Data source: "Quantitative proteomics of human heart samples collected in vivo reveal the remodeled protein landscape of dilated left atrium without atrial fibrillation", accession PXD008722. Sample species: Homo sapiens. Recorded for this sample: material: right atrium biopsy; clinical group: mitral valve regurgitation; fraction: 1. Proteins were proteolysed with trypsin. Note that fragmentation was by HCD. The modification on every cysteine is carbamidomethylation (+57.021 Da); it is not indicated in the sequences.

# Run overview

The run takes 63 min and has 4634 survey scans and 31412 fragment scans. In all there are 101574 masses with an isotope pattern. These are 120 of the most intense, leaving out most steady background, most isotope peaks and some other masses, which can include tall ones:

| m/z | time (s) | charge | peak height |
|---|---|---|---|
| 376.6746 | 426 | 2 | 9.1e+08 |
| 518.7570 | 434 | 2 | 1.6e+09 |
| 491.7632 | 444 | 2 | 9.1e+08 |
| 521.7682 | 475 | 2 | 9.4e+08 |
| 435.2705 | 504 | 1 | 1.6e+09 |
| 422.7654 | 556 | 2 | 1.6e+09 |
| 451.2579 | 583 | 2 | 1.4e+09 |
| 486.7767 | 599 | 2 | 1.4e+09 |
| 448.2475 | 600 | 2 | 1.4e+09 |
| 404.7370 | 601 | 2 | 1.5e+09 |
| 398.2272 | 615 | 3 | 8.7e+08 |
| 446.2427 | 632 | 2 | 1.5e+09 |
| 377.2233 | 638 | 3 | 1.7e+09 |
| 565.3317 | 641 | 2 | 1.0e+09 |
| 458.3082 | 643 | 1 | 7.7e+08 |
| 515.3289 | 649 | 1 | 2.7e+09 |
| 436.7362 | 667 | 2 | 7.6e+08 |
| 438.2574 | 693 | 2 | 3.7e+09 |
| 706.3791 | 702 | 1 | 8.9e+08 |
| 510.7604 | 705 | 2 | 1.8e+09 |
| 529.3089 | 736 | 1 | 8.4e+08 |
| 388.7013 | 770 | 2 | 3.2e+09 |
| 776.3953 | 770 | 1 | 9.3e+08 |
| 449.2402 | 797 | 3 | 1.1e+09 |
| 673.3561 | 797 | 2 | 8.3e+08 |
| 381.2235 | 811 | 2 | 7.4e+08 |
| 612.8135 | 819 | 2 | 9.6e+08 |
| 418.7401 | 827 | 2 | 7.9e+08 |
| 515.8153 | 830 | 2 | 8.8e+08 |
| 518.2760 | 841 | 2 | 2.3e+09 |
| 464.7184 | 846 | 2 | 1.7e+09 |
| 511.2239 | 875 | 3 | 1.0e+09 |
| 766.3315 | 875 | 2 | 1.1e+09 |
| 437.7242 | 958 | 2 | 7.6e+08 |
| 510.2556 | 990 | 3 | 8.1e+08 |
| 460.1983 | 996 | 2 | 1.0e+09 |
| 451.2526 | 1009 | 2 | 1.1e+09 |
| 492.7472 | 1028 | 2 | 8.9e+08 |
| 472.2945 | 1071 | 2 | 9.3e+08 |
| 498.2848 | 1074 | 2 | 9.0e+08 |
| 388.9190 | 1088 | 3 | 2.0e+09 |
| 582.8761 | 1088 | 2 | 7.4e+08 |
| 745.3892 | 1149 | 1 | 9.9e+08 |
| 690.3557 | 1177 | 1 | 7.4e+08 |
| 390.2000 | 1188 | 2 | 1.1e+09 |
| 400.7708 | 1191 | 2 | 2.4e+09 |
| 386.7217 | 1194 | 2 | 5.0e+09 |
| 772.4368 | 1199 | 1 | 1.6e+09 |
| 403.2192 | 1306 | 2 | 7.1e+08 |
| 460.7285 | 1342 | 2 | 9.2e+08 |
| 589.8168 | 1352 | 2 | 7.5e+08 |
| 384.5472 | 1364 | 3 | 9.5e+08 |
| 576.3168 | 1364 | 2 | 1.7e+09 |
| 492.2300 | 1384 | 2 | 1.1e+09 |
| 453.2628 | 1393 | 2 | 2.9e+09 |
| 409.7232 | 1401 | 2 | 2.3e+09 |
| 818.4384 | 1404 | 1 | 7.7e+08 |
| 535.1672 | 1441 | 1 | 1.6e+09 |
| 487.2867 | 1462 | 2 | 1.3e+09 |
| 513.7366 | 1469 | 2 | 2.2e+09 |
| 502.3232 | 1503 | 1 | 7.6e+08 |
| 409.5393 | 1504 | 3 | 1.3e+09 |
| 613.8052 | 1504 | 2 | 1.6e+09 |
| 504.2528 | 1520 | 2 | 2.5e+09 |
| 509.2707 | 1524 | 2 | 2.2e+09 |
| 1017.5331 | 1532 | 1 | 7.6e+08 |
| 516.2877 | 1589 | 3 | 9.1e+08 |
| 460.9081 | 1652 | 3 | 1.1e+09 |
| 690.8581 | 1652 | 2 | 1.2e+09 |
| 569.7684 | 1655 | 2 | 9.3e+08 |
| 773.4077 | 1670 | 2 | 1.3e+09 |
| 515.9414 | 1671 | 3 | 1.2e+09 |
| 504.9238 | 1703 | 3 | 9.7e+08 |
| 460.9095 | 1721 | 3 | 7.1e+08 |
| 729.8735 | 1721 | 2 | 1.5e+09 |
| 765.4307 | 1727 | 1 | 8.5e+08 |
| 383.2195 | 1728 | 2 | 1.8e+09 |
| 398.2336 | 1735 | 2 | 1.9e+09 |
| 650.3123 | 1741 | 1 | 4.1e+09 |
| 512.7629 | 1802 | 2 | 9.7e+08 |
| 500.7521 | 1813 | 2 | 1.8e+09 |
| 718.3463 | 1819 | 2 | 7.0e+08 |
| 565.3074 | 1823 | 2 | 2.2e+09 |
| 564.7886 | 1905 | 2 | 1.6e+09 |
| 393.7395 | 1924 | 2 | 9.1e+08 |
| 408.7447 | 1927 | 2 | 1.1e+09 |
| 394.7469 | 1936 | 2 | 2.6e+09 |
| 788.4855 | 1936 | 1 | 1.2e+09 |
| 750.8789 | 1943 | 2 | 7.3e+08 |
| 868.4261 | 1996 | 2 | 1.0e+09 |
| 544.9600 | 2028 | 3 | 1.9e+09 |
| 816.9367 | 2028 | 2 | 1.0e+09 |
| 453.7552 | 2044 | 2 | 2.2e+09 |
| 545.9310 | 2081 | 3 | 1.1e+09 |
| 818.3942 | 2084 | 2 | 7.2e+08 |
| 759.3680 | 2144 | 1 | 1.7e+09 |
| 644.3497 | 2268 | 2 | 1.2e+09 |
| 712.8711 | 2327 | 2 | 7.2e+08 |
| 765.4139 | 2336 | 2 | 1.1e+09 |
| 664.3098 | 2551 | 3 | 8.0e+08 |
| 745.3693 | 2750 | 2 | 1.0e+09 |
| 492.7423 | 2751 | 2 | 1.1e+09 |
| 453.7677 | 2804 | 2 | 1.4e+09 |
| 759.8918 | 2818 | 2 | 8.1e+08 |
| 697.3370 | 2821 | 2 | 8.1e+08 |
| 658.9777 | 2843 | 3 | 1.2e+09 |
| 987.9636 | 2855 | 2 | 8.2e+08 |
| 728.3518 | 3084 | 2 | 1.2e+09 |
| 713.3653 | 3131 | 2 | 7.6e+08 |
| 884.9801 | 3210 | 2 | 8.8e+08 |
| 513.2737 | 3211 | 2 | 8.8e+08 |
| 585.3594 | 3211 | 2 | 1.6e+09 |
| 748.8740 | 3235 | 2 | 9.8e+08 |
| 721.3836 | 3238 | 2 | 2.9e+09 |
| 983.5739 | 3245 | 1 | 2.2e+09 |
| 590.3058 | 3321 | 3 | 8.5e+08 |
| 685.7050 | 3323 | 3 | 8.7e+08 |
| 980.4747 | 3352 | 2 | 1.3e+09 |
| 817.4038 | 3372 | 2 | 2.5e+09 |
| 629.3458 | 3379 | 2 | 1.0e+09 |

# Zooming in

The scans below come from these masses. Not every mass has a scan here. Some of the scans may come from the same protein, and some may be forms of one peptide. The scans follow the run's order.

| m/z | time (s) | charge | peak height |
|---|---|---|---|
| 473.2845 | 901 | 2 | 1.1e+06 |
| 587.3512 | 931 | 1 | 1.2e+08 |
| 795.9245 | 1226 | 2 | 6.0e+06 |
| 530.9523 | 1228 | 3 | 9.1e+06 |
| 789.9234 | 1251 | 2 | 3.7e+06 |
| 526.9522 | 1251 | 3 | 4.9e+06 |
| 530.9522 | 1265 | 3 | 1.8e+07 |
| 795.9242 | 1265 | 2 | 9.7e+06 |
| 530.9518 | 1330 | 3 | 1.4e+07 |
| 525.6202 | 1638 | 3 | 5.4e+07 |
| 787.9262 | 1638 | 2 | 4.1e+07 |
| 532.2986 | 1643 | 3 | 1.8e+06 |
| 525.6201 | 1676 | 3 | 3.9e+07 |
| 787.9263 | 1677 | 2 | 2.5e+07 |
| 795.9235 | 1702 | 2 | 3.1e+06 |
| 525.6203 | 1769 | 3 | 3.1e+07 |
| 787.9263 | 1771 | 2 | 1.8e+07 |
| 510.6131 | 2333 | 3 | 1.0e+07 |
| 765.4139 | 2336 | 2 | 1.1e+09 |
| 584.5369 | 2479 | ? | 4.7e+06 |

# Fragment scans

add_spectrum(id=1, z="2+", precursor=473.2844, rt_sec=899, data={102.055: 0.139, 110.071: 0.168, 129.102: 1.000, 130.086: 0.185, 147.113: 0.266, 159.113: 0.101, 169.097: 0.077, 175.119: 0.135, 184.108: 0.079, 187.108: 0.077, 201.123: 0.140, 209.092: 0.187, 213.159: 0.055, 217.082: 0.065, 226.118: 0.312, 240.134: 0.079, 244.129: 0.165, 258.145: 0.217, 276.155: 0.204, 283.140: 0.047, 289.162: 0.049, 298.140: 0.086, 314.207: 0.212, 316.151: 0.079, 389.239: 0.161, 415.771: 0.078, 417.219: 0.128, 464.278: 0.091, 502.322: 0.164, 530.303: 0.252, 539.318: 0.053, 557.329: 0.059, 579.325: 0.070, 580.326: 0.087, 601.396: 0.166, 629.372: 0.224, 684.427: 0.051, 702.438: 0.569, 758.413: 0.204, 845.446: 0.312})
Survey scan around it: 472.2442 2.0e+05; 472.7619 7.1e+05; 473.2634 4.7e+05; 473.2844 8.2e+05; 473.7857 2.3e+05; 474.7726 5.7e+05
Candidate: DKTVLIEK, 0.99
Fragment ions: y1 147.113, y2 276.155, y3 389.239, y4 502.322, y5 601.396, y6 702.438, y7²⁺ 415.771, b2 244.129, b5 557.329, y1-H2O 129.102, y1-NH3 130.086, y2-H2O 258.145, y6-H2O 684.427, b2-H2O 226.118, b5-H2O 539.318, prec-H2O²⁺ 464.278, internal-TV 201.123, internal-VL 213.159, internal-TVL 314.207, E immonium 102.055

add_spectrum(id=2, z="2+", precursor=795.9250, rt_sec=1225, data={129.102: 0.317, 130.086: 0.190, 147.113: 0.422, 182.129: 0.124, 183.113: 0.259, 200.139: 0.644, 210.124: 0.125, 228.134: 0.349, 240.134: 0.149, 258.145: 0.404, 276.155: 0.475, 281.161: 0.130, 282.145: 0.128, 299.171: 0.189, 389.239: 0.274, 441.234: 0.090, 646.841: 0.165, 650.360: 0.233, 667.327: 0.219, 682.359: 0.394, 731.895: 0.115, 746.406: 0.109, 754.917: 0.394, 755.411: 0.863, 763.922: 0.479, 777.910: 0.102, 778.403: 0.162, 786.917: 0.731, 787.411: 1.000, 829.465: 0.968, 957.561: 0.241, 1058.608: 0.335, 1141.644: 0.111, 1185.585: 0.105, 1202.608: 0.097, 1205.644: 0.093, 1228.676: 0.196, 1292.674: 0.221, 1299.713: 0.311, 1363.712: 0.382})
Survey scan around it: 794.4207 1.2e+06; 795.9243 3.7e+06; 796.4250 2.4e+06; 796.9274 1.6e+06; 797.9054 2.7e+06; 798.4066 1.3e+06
Candidate: QVASM(ox)TKPTT(fo)IIEK, 0.45 or QVASM(ox)TKPT(fo)TIIEK, 0.45
Fragment ions for the first candidate: y1 147.113, y2 276.155, y3 389.239, y7 829.465, y8 957.561, y9 1058.608, y10 1205.644, y11 1292.674, y11²⁺ 646.841, y12 1363.712, y12²⁺ 682.359, y13²⁺ 731.895, b2 228.134, b3 299.171, b11 1202.608, y1-H2O 129.102, y1-NH3 130.086, y2-H2O 258.145, y10-CH4SO 1141.644, y11-CH4SO 1228.676, y12-CH4SO 1299.713, y12-CH4SO²⁺ 650.360, b2-H2O 210.124, b3-H2O 281.161, b3-NH3 282.145, b11-NH3 1185.585, a2 200.139, prec-CH4SO²⁺ 763.922, prec-H2O²⁺ 786.917, prec-NH3²⁺ 787.411, internal-PTT(fo)I 441.234

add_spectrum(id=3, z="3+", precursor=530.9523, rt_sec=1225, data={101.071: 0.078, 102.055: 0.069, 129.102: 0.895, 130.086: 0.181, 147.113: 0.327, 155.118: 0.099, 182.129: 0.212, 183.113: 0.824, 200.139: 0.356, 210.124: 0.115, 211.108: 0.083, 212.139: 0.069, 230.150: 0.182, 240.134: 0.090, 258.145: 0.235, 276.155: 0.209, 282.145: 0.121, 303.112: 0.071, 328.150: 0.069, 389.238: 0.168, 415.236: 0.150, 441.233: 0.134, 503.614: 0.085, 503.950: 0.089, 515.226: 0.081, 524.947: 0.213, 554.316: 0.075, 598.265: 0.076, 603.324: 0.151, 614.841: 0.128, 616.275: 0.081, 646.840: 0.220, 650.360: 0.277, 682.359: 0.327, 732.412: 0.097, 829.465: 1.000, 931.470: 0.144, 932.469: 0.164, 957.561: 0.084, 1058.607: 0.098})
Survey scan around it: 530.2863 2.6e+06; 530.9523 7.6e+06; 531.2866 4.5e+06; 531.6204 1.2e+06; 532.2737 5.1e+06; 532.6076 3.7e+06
Candidate: QVASM(ox)TKPT(fo)TIIEK, 0.45 or QVASM(ox)TKPTT(fo)IIEK, 0.40
Fragment ions for the first candidate: y1 147.113, y2 276.155, y3 389.238, y6 732.412, y7 829.465, y7²⁺ 415.236, y8 957.561, y9 1058.607, y10²⁺ 603.324, y11²⁺ 646.840, y12²⁺ 682.359, y1-H2O 129.102, y1-NH3 130.086, y2-H2O 258.145, y11-CH4SO²⁺ 614.841, y12-CH4SO²⁺ 650.360, b2-H2O 210.124, b2-NH3 211.108, b3-NH3 282.145, b5-H2O 515.226, b6-H2O 616.275, a1 101.071, a2 200.139, prec-H2O³⁺ 524.947, internal-TK-H2O 212.139, internal-TK 230.150, internal-PT(fo)T 328.150, internal-PT(fo)TI 441.233, internal-PT(fo)TII 554.316, E immonium 102.055

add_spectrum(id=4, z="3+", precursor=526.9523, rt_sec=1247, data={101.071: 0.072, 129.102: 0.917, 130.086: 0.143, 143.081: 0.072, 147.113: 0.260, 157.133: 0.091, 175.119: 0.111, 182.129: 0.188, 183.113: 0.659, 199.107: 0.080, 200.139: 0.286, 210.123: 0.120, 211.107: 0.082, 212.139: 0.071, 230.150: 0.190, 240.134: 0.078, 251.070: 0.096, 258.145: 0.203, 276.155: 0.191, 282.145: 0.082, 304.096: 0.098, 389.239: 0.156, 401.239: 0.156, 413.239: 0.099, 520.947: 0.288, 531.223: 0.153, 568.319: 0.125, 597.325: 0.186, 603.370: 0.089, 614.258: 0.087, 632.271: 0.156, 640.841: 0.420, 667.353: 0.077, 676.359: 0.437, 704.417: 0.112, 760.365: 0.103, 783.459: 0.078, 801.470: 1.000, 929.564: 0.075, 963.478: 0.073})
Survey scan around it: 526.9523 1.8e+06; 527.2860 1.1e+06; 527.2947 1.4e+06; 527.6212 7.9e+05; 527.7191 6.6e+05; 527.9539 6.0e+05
Candidate: QVASM(diox)TKPTTIIEK, 0.90
Fragment ions: y1 147.113, y2 276.155, y3 389.239, y5 603.370, y6 704.417, y7 801.470, y7²⁺ 401.239, y8 929.564, y10²⁺ 597.325, y11²⁺ 640.841, y12²⁺ 676.359, y1-H2O 129.102, y1-NH3 130.086, y2-H2O 258.145, y7-H2O 783.459, y12-H2O²⁺ 667.353, b2-H2O 210.123, b2-NH3 211.107, b3-NH3 282.145, b5-H2O 531.223, b6-H2O 632.271, b7-H2O 760.365, a1 101.071, a2 200.139, prec-H2O³⁺ 520.947, internal-PT 199.107, internal-TK-H2O 212.139, internal-TK 230.150, internal-SM(diox) 251.070, internal-PTTI 413.239

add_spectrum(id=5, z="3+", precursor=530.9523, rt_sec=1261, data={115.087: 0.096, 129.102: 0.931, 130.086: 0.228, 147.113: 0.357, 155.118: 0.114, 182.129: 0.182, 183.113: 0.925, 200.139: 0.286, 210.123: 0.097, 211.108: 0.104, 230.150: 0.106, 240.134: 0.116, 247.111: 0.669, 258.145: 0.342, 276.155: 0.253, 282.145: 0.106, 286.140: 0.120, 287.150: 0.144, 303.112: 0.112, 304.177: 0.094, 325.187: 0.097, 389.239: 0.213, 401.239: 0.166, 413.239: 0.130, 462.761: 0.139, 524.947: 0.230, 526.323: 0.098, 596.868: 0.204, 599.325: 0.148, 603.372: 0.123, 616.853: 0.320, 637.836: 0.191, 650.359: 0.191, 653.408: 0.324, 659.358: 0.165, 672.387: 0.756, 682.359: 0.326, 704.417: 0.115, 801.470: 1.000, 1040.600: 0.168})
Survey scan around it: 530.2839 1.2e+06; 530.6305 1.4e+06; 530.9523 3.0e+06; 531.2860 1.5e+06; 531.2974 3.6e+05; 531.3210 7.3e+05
Candidate: QVAS(fo)M(ox)TKPTTIIEK, 0.50 or QVASM(ox)T(fo)KPTTIIEK, 0.40
Fragment ions for the first candidate: y1 147.113, y2 276.155, y3 389.239, y5 603.372, y6 704.417, y7 801.470, y7²⁺ 401.239, y12²⁺ 682.359, y1-H2O 129.102, y1-NH3 130.086, y2-H2O 258.145, y11-H2O²⁺ 637.836, y12-CH4SO²⁺ 650.359, b2-H2O 210.123, b2-NH3 211.108, b3-NH3 282.145, a2 200.139, prec-H2O³⁺ 524.947, internal-VAS(fo) 286.140, internal-PTTI 413.239, internal-PTTII 526.323

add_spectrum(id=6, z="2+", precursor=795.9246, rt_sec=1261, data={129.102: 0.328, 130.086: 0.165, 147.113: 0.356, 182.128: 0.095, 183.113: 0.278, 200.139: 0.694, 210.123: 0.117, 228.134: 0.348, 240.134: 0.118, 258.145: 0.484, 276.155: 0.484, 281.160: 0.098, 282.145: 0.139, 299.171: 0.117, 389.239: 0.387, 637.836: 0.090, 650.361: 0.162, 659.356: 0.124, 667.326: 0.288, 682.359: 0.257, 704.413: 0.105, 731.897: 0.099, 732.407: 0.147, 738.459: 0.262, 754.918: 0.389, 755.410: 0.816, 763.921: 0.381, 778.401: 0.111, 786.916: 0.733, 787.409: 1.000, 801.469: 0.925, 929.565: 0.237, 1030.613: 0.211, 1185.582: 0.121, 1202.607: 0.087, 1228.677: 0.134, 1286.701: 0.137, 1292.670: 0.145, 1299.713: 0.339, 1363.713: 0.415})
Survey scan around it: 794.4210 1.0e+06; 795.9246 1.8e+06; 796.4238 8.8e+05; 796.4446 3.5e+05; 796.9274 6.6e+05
Against scan 4, this peptide measures about 12.00 Da heavier. Shared peaks include that scan's y1, y2, y3, y6, y7 and y8. Shifted by that mass, divided by the ion's charge: scan 4's y12²⁺ to 682.359.
Candidate: QVAS(fo)M(ox)TKPTTIIEK, 0.90
Fragment ions: y1 147.113, y2 276.155, y3 389.239, y6 704.413, y7 801.469, y8 929.565, y9 1030.613, y11 1292.670, y12 1363.713, y12²⁺ 682.359, y13²⁺ 731.897, b2 228.134, b3 299.171, b11 1202.607, y1-H2O 129.102, y1-NH3 130.086, y2-H2O 258.145, y11-CH4SO 1228.677, y11-H2O²⁺ 637.836, y12-CH4SO 1299.713, y12-CH4SO²⁺ 650.361, b2-H2O 210.123, b3-H2O 281.160, b3-NH3 282.145, b11-NH3 1185.582, a2 200.139, prec-CH4SO²⁺ 763.921, prec-H2O²⁺ 786.916, prec-NH3²⁺ 787.409

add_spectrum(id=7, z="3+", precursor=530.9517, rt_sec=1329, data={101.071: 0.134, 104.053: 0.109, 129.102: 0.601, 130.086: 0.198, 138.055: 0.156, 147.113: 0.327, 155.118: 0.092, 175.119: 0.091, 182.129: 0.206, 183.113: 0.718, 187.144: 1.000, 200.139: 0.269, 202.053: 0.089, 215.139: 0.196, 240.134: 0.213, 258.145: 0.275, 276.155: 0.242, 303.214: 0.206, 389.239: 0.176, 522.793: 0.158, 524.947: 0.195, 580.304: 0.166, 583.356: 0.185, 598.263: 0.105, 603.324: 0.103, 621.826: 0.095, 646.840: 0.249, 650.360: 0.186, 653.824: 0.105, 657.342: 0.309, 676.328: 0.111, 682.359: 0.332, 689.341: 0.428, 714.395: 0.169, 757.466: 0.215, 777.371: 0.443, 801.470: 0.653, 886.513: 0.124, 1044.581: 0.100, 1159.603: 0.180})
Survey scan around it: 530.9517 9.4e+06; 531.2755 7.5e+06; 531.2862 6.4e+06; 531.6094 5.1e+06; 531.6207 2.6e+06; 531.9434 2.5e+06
Same neutral mass as scan 6, at another charge. A modification may sit on another residue here, which would move the fragments between the two sites. The peaks in common include scan 6's y1, y2, y3, y7 and y12²⁺.
Candidate: QVASM(ox)T(fo)KPTTIIEK, 0.75 or QVAS(fo)M(ox)TKPTTIIEK, 0.10
Fragment ions for the first candidate: y1 147.113, y2 276.155, y3 389.239, y7 801.470, y10²⁺ 603.324, y11²⁺ 646.840, y12²⁺ 682.359, y1-H2O 129.102, y1-NH3 130.086, y2-H2O 258.145, y12-CH4SO²⁺ 650.360, a1 101.071, a2 200.139, prec-H2O³⁺ 524.947, M immonium 104.053

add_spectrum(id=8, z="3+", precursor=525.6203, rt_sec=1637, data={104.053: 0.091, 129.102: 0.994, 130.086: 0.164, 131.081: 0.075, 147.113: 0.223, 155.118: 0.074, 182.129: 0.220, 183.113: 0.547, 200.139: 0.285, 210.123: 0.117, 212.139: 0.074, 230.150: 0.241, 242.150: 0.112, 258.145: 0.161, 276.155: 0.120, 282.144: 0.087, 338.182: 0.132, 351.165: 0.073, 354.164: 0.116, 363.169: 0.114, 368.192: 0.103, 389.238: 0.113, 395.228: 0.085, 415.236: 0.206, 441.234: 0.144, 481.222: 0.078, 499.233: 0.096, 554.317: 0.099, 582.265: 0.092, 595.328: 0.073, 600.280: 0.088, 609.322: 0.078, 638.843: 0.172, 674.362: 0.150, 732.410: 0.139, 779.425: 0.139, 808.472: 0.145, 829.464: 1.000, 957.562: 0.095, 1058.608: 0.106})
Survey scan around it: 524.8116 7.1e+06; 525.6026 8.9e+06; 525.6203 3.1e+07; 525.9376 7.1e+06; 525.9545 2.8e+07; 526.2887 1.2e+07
Candidate: QVASMTKPT(fo)TIIEK, 0.45 or QVASMTKPTT(fo)IIEK, 0.40
Fragment ions for the first candidate: y1 147.113, y2 276.155, y3 389.238, y6 732.410, y7 829.464, y7²⁺ 415.236, y8 957.562, y9 1058.608, y10²⁺ 595.328, y11²⁺ 638.843, y12²⁺ 674.362, y1-H2O 129.102, y1-NH3 130.086, y2-H2O 258.145, b2-H2O 210.123, b3-NH3 282.144, b4-H2O 368.192, b5-H2O 499.233, b6-H2O 600.280, a2 200.139, internal-TK-H2O 212.139, internal-TK 230.150, internal-PT(fo)TI 441.234, internal-PT(fo)TII 554.317, M immonium 104.053

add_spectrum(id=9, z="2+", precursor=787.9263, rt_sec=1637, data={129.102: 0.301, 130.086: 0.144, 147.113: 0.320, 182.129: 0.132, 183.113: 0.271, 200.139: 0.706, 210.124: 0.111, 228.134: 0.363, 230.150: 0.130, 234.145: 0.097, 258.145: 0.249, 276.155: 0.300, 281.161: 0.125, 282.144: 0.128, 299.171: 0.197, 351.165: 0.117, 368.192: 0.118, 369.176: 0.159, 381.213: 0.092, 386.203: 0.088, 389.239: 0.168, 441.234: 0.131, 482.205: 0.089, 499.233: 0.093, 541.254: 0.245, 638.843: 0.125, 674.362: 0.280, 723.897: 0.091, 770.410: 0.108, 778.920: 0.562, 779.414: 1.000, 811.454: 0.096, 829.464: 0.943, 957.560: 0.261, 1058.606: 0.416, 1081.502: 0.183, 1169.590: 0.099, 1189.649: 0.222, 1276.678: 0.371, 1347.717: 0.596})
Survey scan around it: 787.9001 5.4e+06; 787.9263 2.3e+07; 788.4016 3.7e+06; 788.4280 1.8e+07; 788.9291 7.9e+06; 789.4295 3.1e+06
Candidate: QVASMTKPTT(fo)IIEK, 0.45 or QVASMTKPT(fo)TIIEK, 0.45
Fragment ions for the first candidate: y1 147.113, y2 276.155, y3 389.239, y7 829.464, y8 957.560, y9 1058.606, y10 1189.649, y11 1276.678, y11²⁺ 638.843, y12 1347.717, y12²⁺ 674.362, y13²⁺ 723.897, b2 228.134, b3 299.171, b4 386.203, y1-H2O 129.102, y1-NH3 130.086, y2-H2O 258.145, y7-H2O 811.454, b2-H2O 210.124, b3-H2O 281.161, b3-NH3 282.144, b4-H2O 368.192, b4-NH3 369.176, b5-H2O 499.233, b11-NH3 1169.590, a2 200.139, prec-H2O²⁺ 778.920, prec-NH3²⁺ 779.414, internal-TK 230.150, internal-PTT(fo)I 441.234

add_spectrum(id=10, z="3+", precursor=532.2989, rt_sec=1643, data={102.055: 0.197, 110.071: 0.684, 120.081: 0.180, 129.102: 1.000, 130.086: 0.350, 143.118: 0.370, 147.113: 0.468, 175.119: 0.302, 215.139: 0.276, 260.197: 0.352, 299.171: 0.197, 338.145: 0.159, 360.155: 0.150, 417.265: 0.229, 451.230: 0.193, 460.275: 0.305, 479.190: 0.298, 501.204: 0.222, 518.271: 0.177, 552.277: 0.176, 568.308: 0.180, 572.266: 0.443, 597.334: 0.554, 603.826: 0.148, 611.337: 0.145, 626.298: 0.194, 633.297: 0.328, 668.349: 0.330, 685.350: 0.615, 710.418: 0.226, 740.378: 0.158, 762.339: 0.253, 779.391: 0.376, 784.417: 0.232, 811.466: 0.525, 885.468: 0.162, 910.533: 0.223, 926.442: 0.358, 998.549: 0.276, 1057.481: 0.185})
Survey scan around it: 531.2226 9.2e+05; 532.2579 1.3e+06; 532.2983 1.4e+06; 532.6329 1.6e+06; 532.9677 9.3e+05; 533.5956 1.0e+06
Candidate: KGQEEIVTLHAEIK, 0.99
Fragment ions: y1 147.113, y2 260.197, y4 460.275, y5 597.334, y5²⁺ 299.171, y6 710.418, y7 811.466, y8 910.533, b5 572.266, b6 685.350, b7 784.417, b8 885.468, b9 998.549, b10²⁺ 568.308, b11²⁺ 603.826, b12²⁺ 668.349, y1-H2O 129.102, y1-NH3 130.086, internal-TL 215.139, internal-HAE 338.145, internal-LHAE 451.230, E immonium 102.055, H immonium 110.071

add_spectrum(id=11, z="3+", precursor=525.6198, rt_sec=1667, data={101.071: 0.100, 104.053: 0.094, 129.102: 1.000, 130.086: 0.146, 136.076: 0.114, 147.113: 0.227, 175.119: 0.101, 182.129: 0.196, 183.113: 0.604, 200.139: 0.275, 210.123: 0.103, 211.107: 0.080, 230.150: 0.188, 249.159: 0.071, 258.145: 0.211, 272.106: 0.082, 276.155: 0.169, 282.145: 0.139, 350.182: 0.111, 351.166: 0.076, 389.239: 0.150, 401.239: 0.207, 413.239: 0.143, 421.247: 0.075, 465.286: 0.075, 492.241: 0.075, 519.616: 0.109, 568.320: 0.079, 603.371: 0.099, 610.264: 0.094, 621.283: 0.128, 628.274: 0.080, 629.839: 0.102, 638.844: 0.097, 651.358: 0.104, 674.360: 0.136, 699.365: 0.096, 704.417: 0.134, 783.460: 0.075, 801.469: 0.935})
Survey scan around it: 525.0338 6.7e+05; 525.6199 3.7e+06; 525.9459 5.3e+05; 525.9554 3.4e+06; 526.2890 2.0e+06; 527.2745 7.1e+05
Against scan 6, the neutral mass is about 16.00 Da lighter. Recurring here: that scan's y1, y2, y3, y6 and y7. Shifted by that mass, divided by the ion's charge: scan 6's y12²⁺ to 674.360.
Candidate: QVAS(fo)MTKPTTIIEK, 0.55 or QVASMT(fo)KPTTIIEK, 0.30
Fragment ions for the first candidate: y1 147.113, y2 276.155, y3 389.239, y5 603.371, y6 704.417, y7 801.469, y7²⁺ 401.239, y8²⁺ 465.286, y11²⁺ 638.844, y12²⁺ 674.360, y1-H2O 129.102, y1-NH3 130.086, y2-H2O 258.145, y7-H2O 783.460, y11-H2O²⁺ 629.839, b2-H2O 210.123, b2-NH3 211.107, b3-NH3 282.145, b6-H2O 628.274, a1 101.071, a2 200.139, prec-H2O³⁺ 519.616, internal-TK 230.150, internal-PTTI 413.239, M immonium 104.053

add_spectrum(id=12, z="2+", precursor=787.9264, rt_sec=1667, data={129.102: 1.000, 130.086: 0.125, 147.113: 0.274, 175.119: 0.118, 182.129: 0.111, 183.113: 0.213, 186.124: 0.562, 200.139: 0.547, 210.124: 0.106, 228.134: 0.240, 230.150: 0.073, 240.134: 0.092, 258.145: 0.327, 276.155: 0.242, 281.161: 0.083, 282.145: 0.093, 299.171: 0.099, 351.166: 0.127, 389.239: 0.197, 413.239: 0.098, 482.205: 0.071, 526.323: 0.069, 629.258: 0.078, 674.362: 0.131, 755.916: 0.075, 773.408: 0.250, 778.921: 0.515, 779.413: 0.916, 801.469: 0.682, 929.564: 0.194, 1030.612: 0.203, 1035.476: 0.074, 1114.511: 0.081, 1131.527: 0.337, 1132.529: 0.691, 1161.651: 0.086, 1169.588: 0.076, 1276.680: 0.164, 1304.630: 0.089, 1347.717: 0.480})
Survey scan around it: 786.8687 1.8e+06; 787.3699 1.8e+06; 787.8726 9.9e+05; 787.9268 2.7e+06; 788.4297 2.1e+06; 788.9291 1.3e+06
Against scan 6, this peptide measures about 16.00 Da lighter. The peaks in common include scan 6's b2, b3, y1, y2, y3, y7, y8 and y9. Shifted by that mass, divided by the ion's charge: scan 6's y11 to 1276.680, y12 to 1347.717, y12²⁺ to 674.362.
Candidate: QVAS(fo)MTKPTTIIEK, 0.90
Fragment ions: y1 147.113, y2 276.155, y3 389.239, y7 801.469, y8 929.564, y9 1030.612, y10 1161.651, y11 1276.680, y12 1347.717, y12²⁺ 674.362, b2 228.134, b3 299.171, y1-H2O 129.102, y1-NH3 130.086, y2-H2O 258.145, b2-H2O 210.124, b3-H2O 281.161, b3-NH3 282.145, b6-NH3 629.258, b11-NH3 1169.588, a2 200.139, prec-H2O²⁺ 778.921, prec-NH3²⁺ 779.413, internal-TK 230.150, internal-PTTI 413.239, internal-PTTII 526.323

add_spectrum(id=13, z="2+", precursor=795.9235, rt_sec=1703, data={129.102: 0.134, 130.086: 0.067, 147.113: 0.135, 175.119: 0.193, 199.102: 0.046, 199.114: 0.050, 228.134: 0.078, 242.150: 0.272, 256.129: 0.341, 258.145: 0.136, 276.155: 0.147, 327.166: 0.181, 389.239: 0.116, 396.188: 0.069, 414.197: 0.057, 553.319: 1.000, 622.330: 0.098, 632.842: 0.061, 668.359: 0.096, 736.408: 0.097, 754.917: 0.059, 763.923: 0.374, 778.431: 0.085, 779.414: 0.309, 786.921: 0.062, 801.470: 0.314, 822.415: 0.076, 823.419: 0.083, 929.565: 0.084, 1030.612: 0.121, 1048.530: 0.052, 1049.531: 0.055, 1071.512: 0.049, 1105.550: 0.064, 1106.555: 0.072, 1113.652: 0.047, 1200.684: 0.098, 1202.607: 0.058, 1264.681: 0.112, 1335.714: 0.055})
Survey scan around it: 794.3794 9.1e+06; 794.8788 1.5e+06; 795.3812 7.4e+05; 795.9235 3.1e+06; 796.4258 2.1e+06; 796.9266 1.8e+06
Same precursor as scan 6, but 7 min later. A modification may sit on another residue here, which would move the fragments between the two sites. Shared peaks include that scan's b11, y1, y2, y3, y7, y8 and y9.
Candidate: (fo)-QVASM(ox)TKPTTIIEK, 0.90
Fragment ions: y1 147.113, y2 276.155, y3 389.239, y7 801.470, y8 929.565, y9 1030.612, y11 1264.681, y11²⁺ 632.842, y12 1335.714, y12²⁺ 668.359, b2 256.129, b3 327.166, b4 414.197, b11 1202.607, y1-H2O 129.102, y1-NH3 130.086, y2-H2O 258.145, y10-CH4SO 1113.652, y11-CH4SO 1200.684, b4-H2O 396.188, b10-H2O 1071.512, a2 228.134, prec-CH4SO²⁺ 763.923, prec-H2O²⁺ 786.921

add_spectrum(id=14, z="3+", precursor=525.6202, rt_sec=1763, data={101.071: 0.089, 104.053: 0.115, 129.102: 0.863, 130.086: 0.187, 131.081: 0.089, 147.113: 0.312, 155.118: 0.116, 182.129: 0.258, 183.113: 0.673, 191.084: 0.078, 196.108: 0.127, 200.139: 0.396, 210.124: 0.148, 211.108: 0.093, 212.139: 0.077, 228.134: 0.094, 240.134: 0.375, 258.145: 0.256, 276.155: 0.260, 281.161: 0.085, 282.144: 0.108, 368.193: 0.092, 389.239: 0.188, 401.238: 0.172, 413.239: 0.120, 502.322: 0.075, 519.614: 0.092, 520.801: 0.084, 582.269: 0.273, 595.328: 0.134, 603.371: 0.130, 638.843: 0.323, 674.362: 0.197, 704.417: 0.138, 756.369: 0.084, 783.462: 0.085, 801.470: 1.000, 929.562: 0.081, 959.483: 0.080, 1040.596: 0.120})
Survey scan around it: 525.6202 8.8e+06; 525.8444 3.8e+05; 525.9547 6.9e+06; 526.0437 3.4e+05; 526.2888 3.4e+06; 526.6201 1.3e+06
Same neutral mass as scan 12, at another charge, but 2 min later. A modification may sit on another residue here, which would move the fragments between the two sites. Recurring here: scan 12's b2, y1, y2, y3, y7, y8 and y12²⁺.
Candidate: QVASMT(fo)KPTTIIEK, 0.90
Fragment ions: y1 147.113, y2 276.155, y3 389.239, y4 502.322, y5 603.371, y6 704.417, y7 801.470, y7²⁺ 401.238, y8 929.562, y10²⁺ 595.328, y11²⁺ 638.843, y12²⁺ 674.362, b2 228.134, y1-H2O 129.102, y1-NH3 130.086, y2-H2O 258.145, y7-H2O 783.462, y9-H2O 1040.596, y9-H2O²⁺ 520.801, b2-H2O 210.124, b2-NH3 211.108, b3-H2O 281.161, b3-NH3 282.144, b4-H2O 368.193, b7-H2O 756.369, a1 101.071, a2 200.139, prec-H2O³⁺ 519.614, internal-PTTI 413.239, M immonium 104.053

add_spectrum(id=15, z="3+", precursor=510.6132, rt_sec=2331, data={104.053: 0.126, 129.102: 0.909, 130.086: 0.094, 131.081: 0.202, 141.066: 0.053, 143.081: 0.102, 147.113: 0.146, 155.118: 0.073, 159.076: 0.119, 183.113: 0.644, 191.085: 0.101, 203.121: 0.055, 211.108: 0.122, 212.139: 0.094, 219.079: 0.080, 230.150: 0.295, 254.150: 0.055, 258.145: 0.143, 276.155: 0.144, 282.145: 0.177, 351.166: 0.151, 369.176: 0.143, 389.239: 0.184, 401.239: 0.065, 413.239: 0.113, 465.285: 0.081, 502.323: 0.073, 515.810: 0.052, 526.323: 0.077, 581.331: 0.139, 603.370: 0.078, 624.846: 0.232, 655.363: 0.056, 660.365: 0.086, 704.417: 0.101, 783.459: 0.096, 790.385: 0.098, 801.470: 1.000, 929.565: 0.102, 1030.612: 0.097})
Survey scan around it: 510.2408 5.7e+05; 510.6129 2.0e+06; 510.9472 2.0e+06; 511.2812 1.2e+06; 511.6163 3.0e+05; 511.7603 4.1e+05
Against scan 12, the neutral mass is about 45.02 Da lighter. Recurring here: that scan's y1, y2, y3, y7, y8 and y9.
Candidate: (pyro)-QVASMTKPTTIIEK, 0.99
Fragment ions: y1 147.113, y2 276.155, y3 389.239, y4 502.323, y5 603.370, y6 704.417, y7 801.470, y7²⁺ 401.239, y8 929.565, y8²⁺ 465.285, y9 1030.612, y9²⁺ 515.810, y10²⁺ 581.331, y11²⁺ 624.846, y12²⁺ 660.365, b2 211.108, b3 282.145, b4 369.176, y1-H2O 129.102, y1-NH3 130.086, y2-H2O 258.145, y7-H2O 783.459, b4-H2O 351.166, a2 183.113, a3 254.150, internal-AS-CO 131.081, internal-AS-H2O 141.066, internal-AS 159.076, internal-SM-CO 191.085, internal-TK-H2O 212.139, internal-SM 219.079, internal-TK 230.150, internal-PTTI 413.239, internal-PTTII 526.323, internal-PTTIIE 655.363, M immonium 104.053

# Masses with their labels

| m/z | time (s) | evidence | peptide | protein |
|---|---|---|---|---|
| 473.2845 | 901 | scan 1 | DKTVLIEK | UACA |
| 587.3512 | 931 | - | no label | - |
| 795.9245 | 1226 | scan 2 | QVASM(ox)TKPTT(fo)IIEK (site uncertain) | FABP3 |
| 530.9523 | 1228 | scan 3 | QVASM(ox)TKPT(fo)TIIEK (site uncertain) | FABP3 |
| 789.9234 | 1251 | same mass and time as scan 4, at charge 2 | QVASM(diox)TKPTTIIEK | FABP3 |
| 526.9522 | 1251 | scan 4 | QVASM(diox)TKPTTIIEK | FABP3 |
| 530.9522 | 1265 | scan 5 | QVAS(fo)M(ox)TKPTTIIEK (site uncertain) | FABP3 |
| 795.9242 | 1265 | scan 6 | QVAS(fo)M(ox)TKPTTIIEK | FABP3 |
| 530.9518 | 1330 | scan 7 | QVASM(ox)T(fo)KPTTIIEK (site uncertain) | FABP3 |
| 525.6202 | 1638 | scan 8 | QVASMTKPT(fo)TIIEK (site uncertain) | FABP3 |
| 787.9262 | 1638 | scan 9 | QVASMTKPTT(fo)IIEK (site uncertain) | FABP3 |
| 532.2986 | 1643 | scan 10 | KGQEEIVTLHAEIK | UACA |
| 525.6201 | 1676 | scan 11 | QVAS(fo)MTKPTTIIEK (site uncertain) | FABP3 |
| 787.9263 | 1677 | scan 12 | QVAS(fo)MTKPTTIIEK | FABP3 |
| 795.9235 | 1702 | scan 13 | (fo)-QVASM(ox)TKPTTIIEK | FABP3 |
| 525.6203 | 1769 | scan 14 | QVASMT(fo)KPTTIIEK | FABP3 |
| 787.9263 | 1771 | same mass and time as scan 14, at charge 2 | QVASMT(fo)KPTTIIEK | FABP3 |
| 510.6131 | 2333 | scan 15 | (pyro)-QVASMTKPTTIIEK | FABP3 |
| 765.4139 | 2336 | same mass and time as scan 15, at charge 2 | (pyro)-QVASMTKPTTIIEK | FABP3 |
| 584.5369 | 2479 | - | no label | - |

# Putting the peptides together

- Scans 1 and 10: 2 peptides of Uveal autoantigen with coiled-coil domains and ankyrin repeats (UACA, Q9BZF9). These scans cover residues 955-968 and 1046-1053 of its 1416 residues.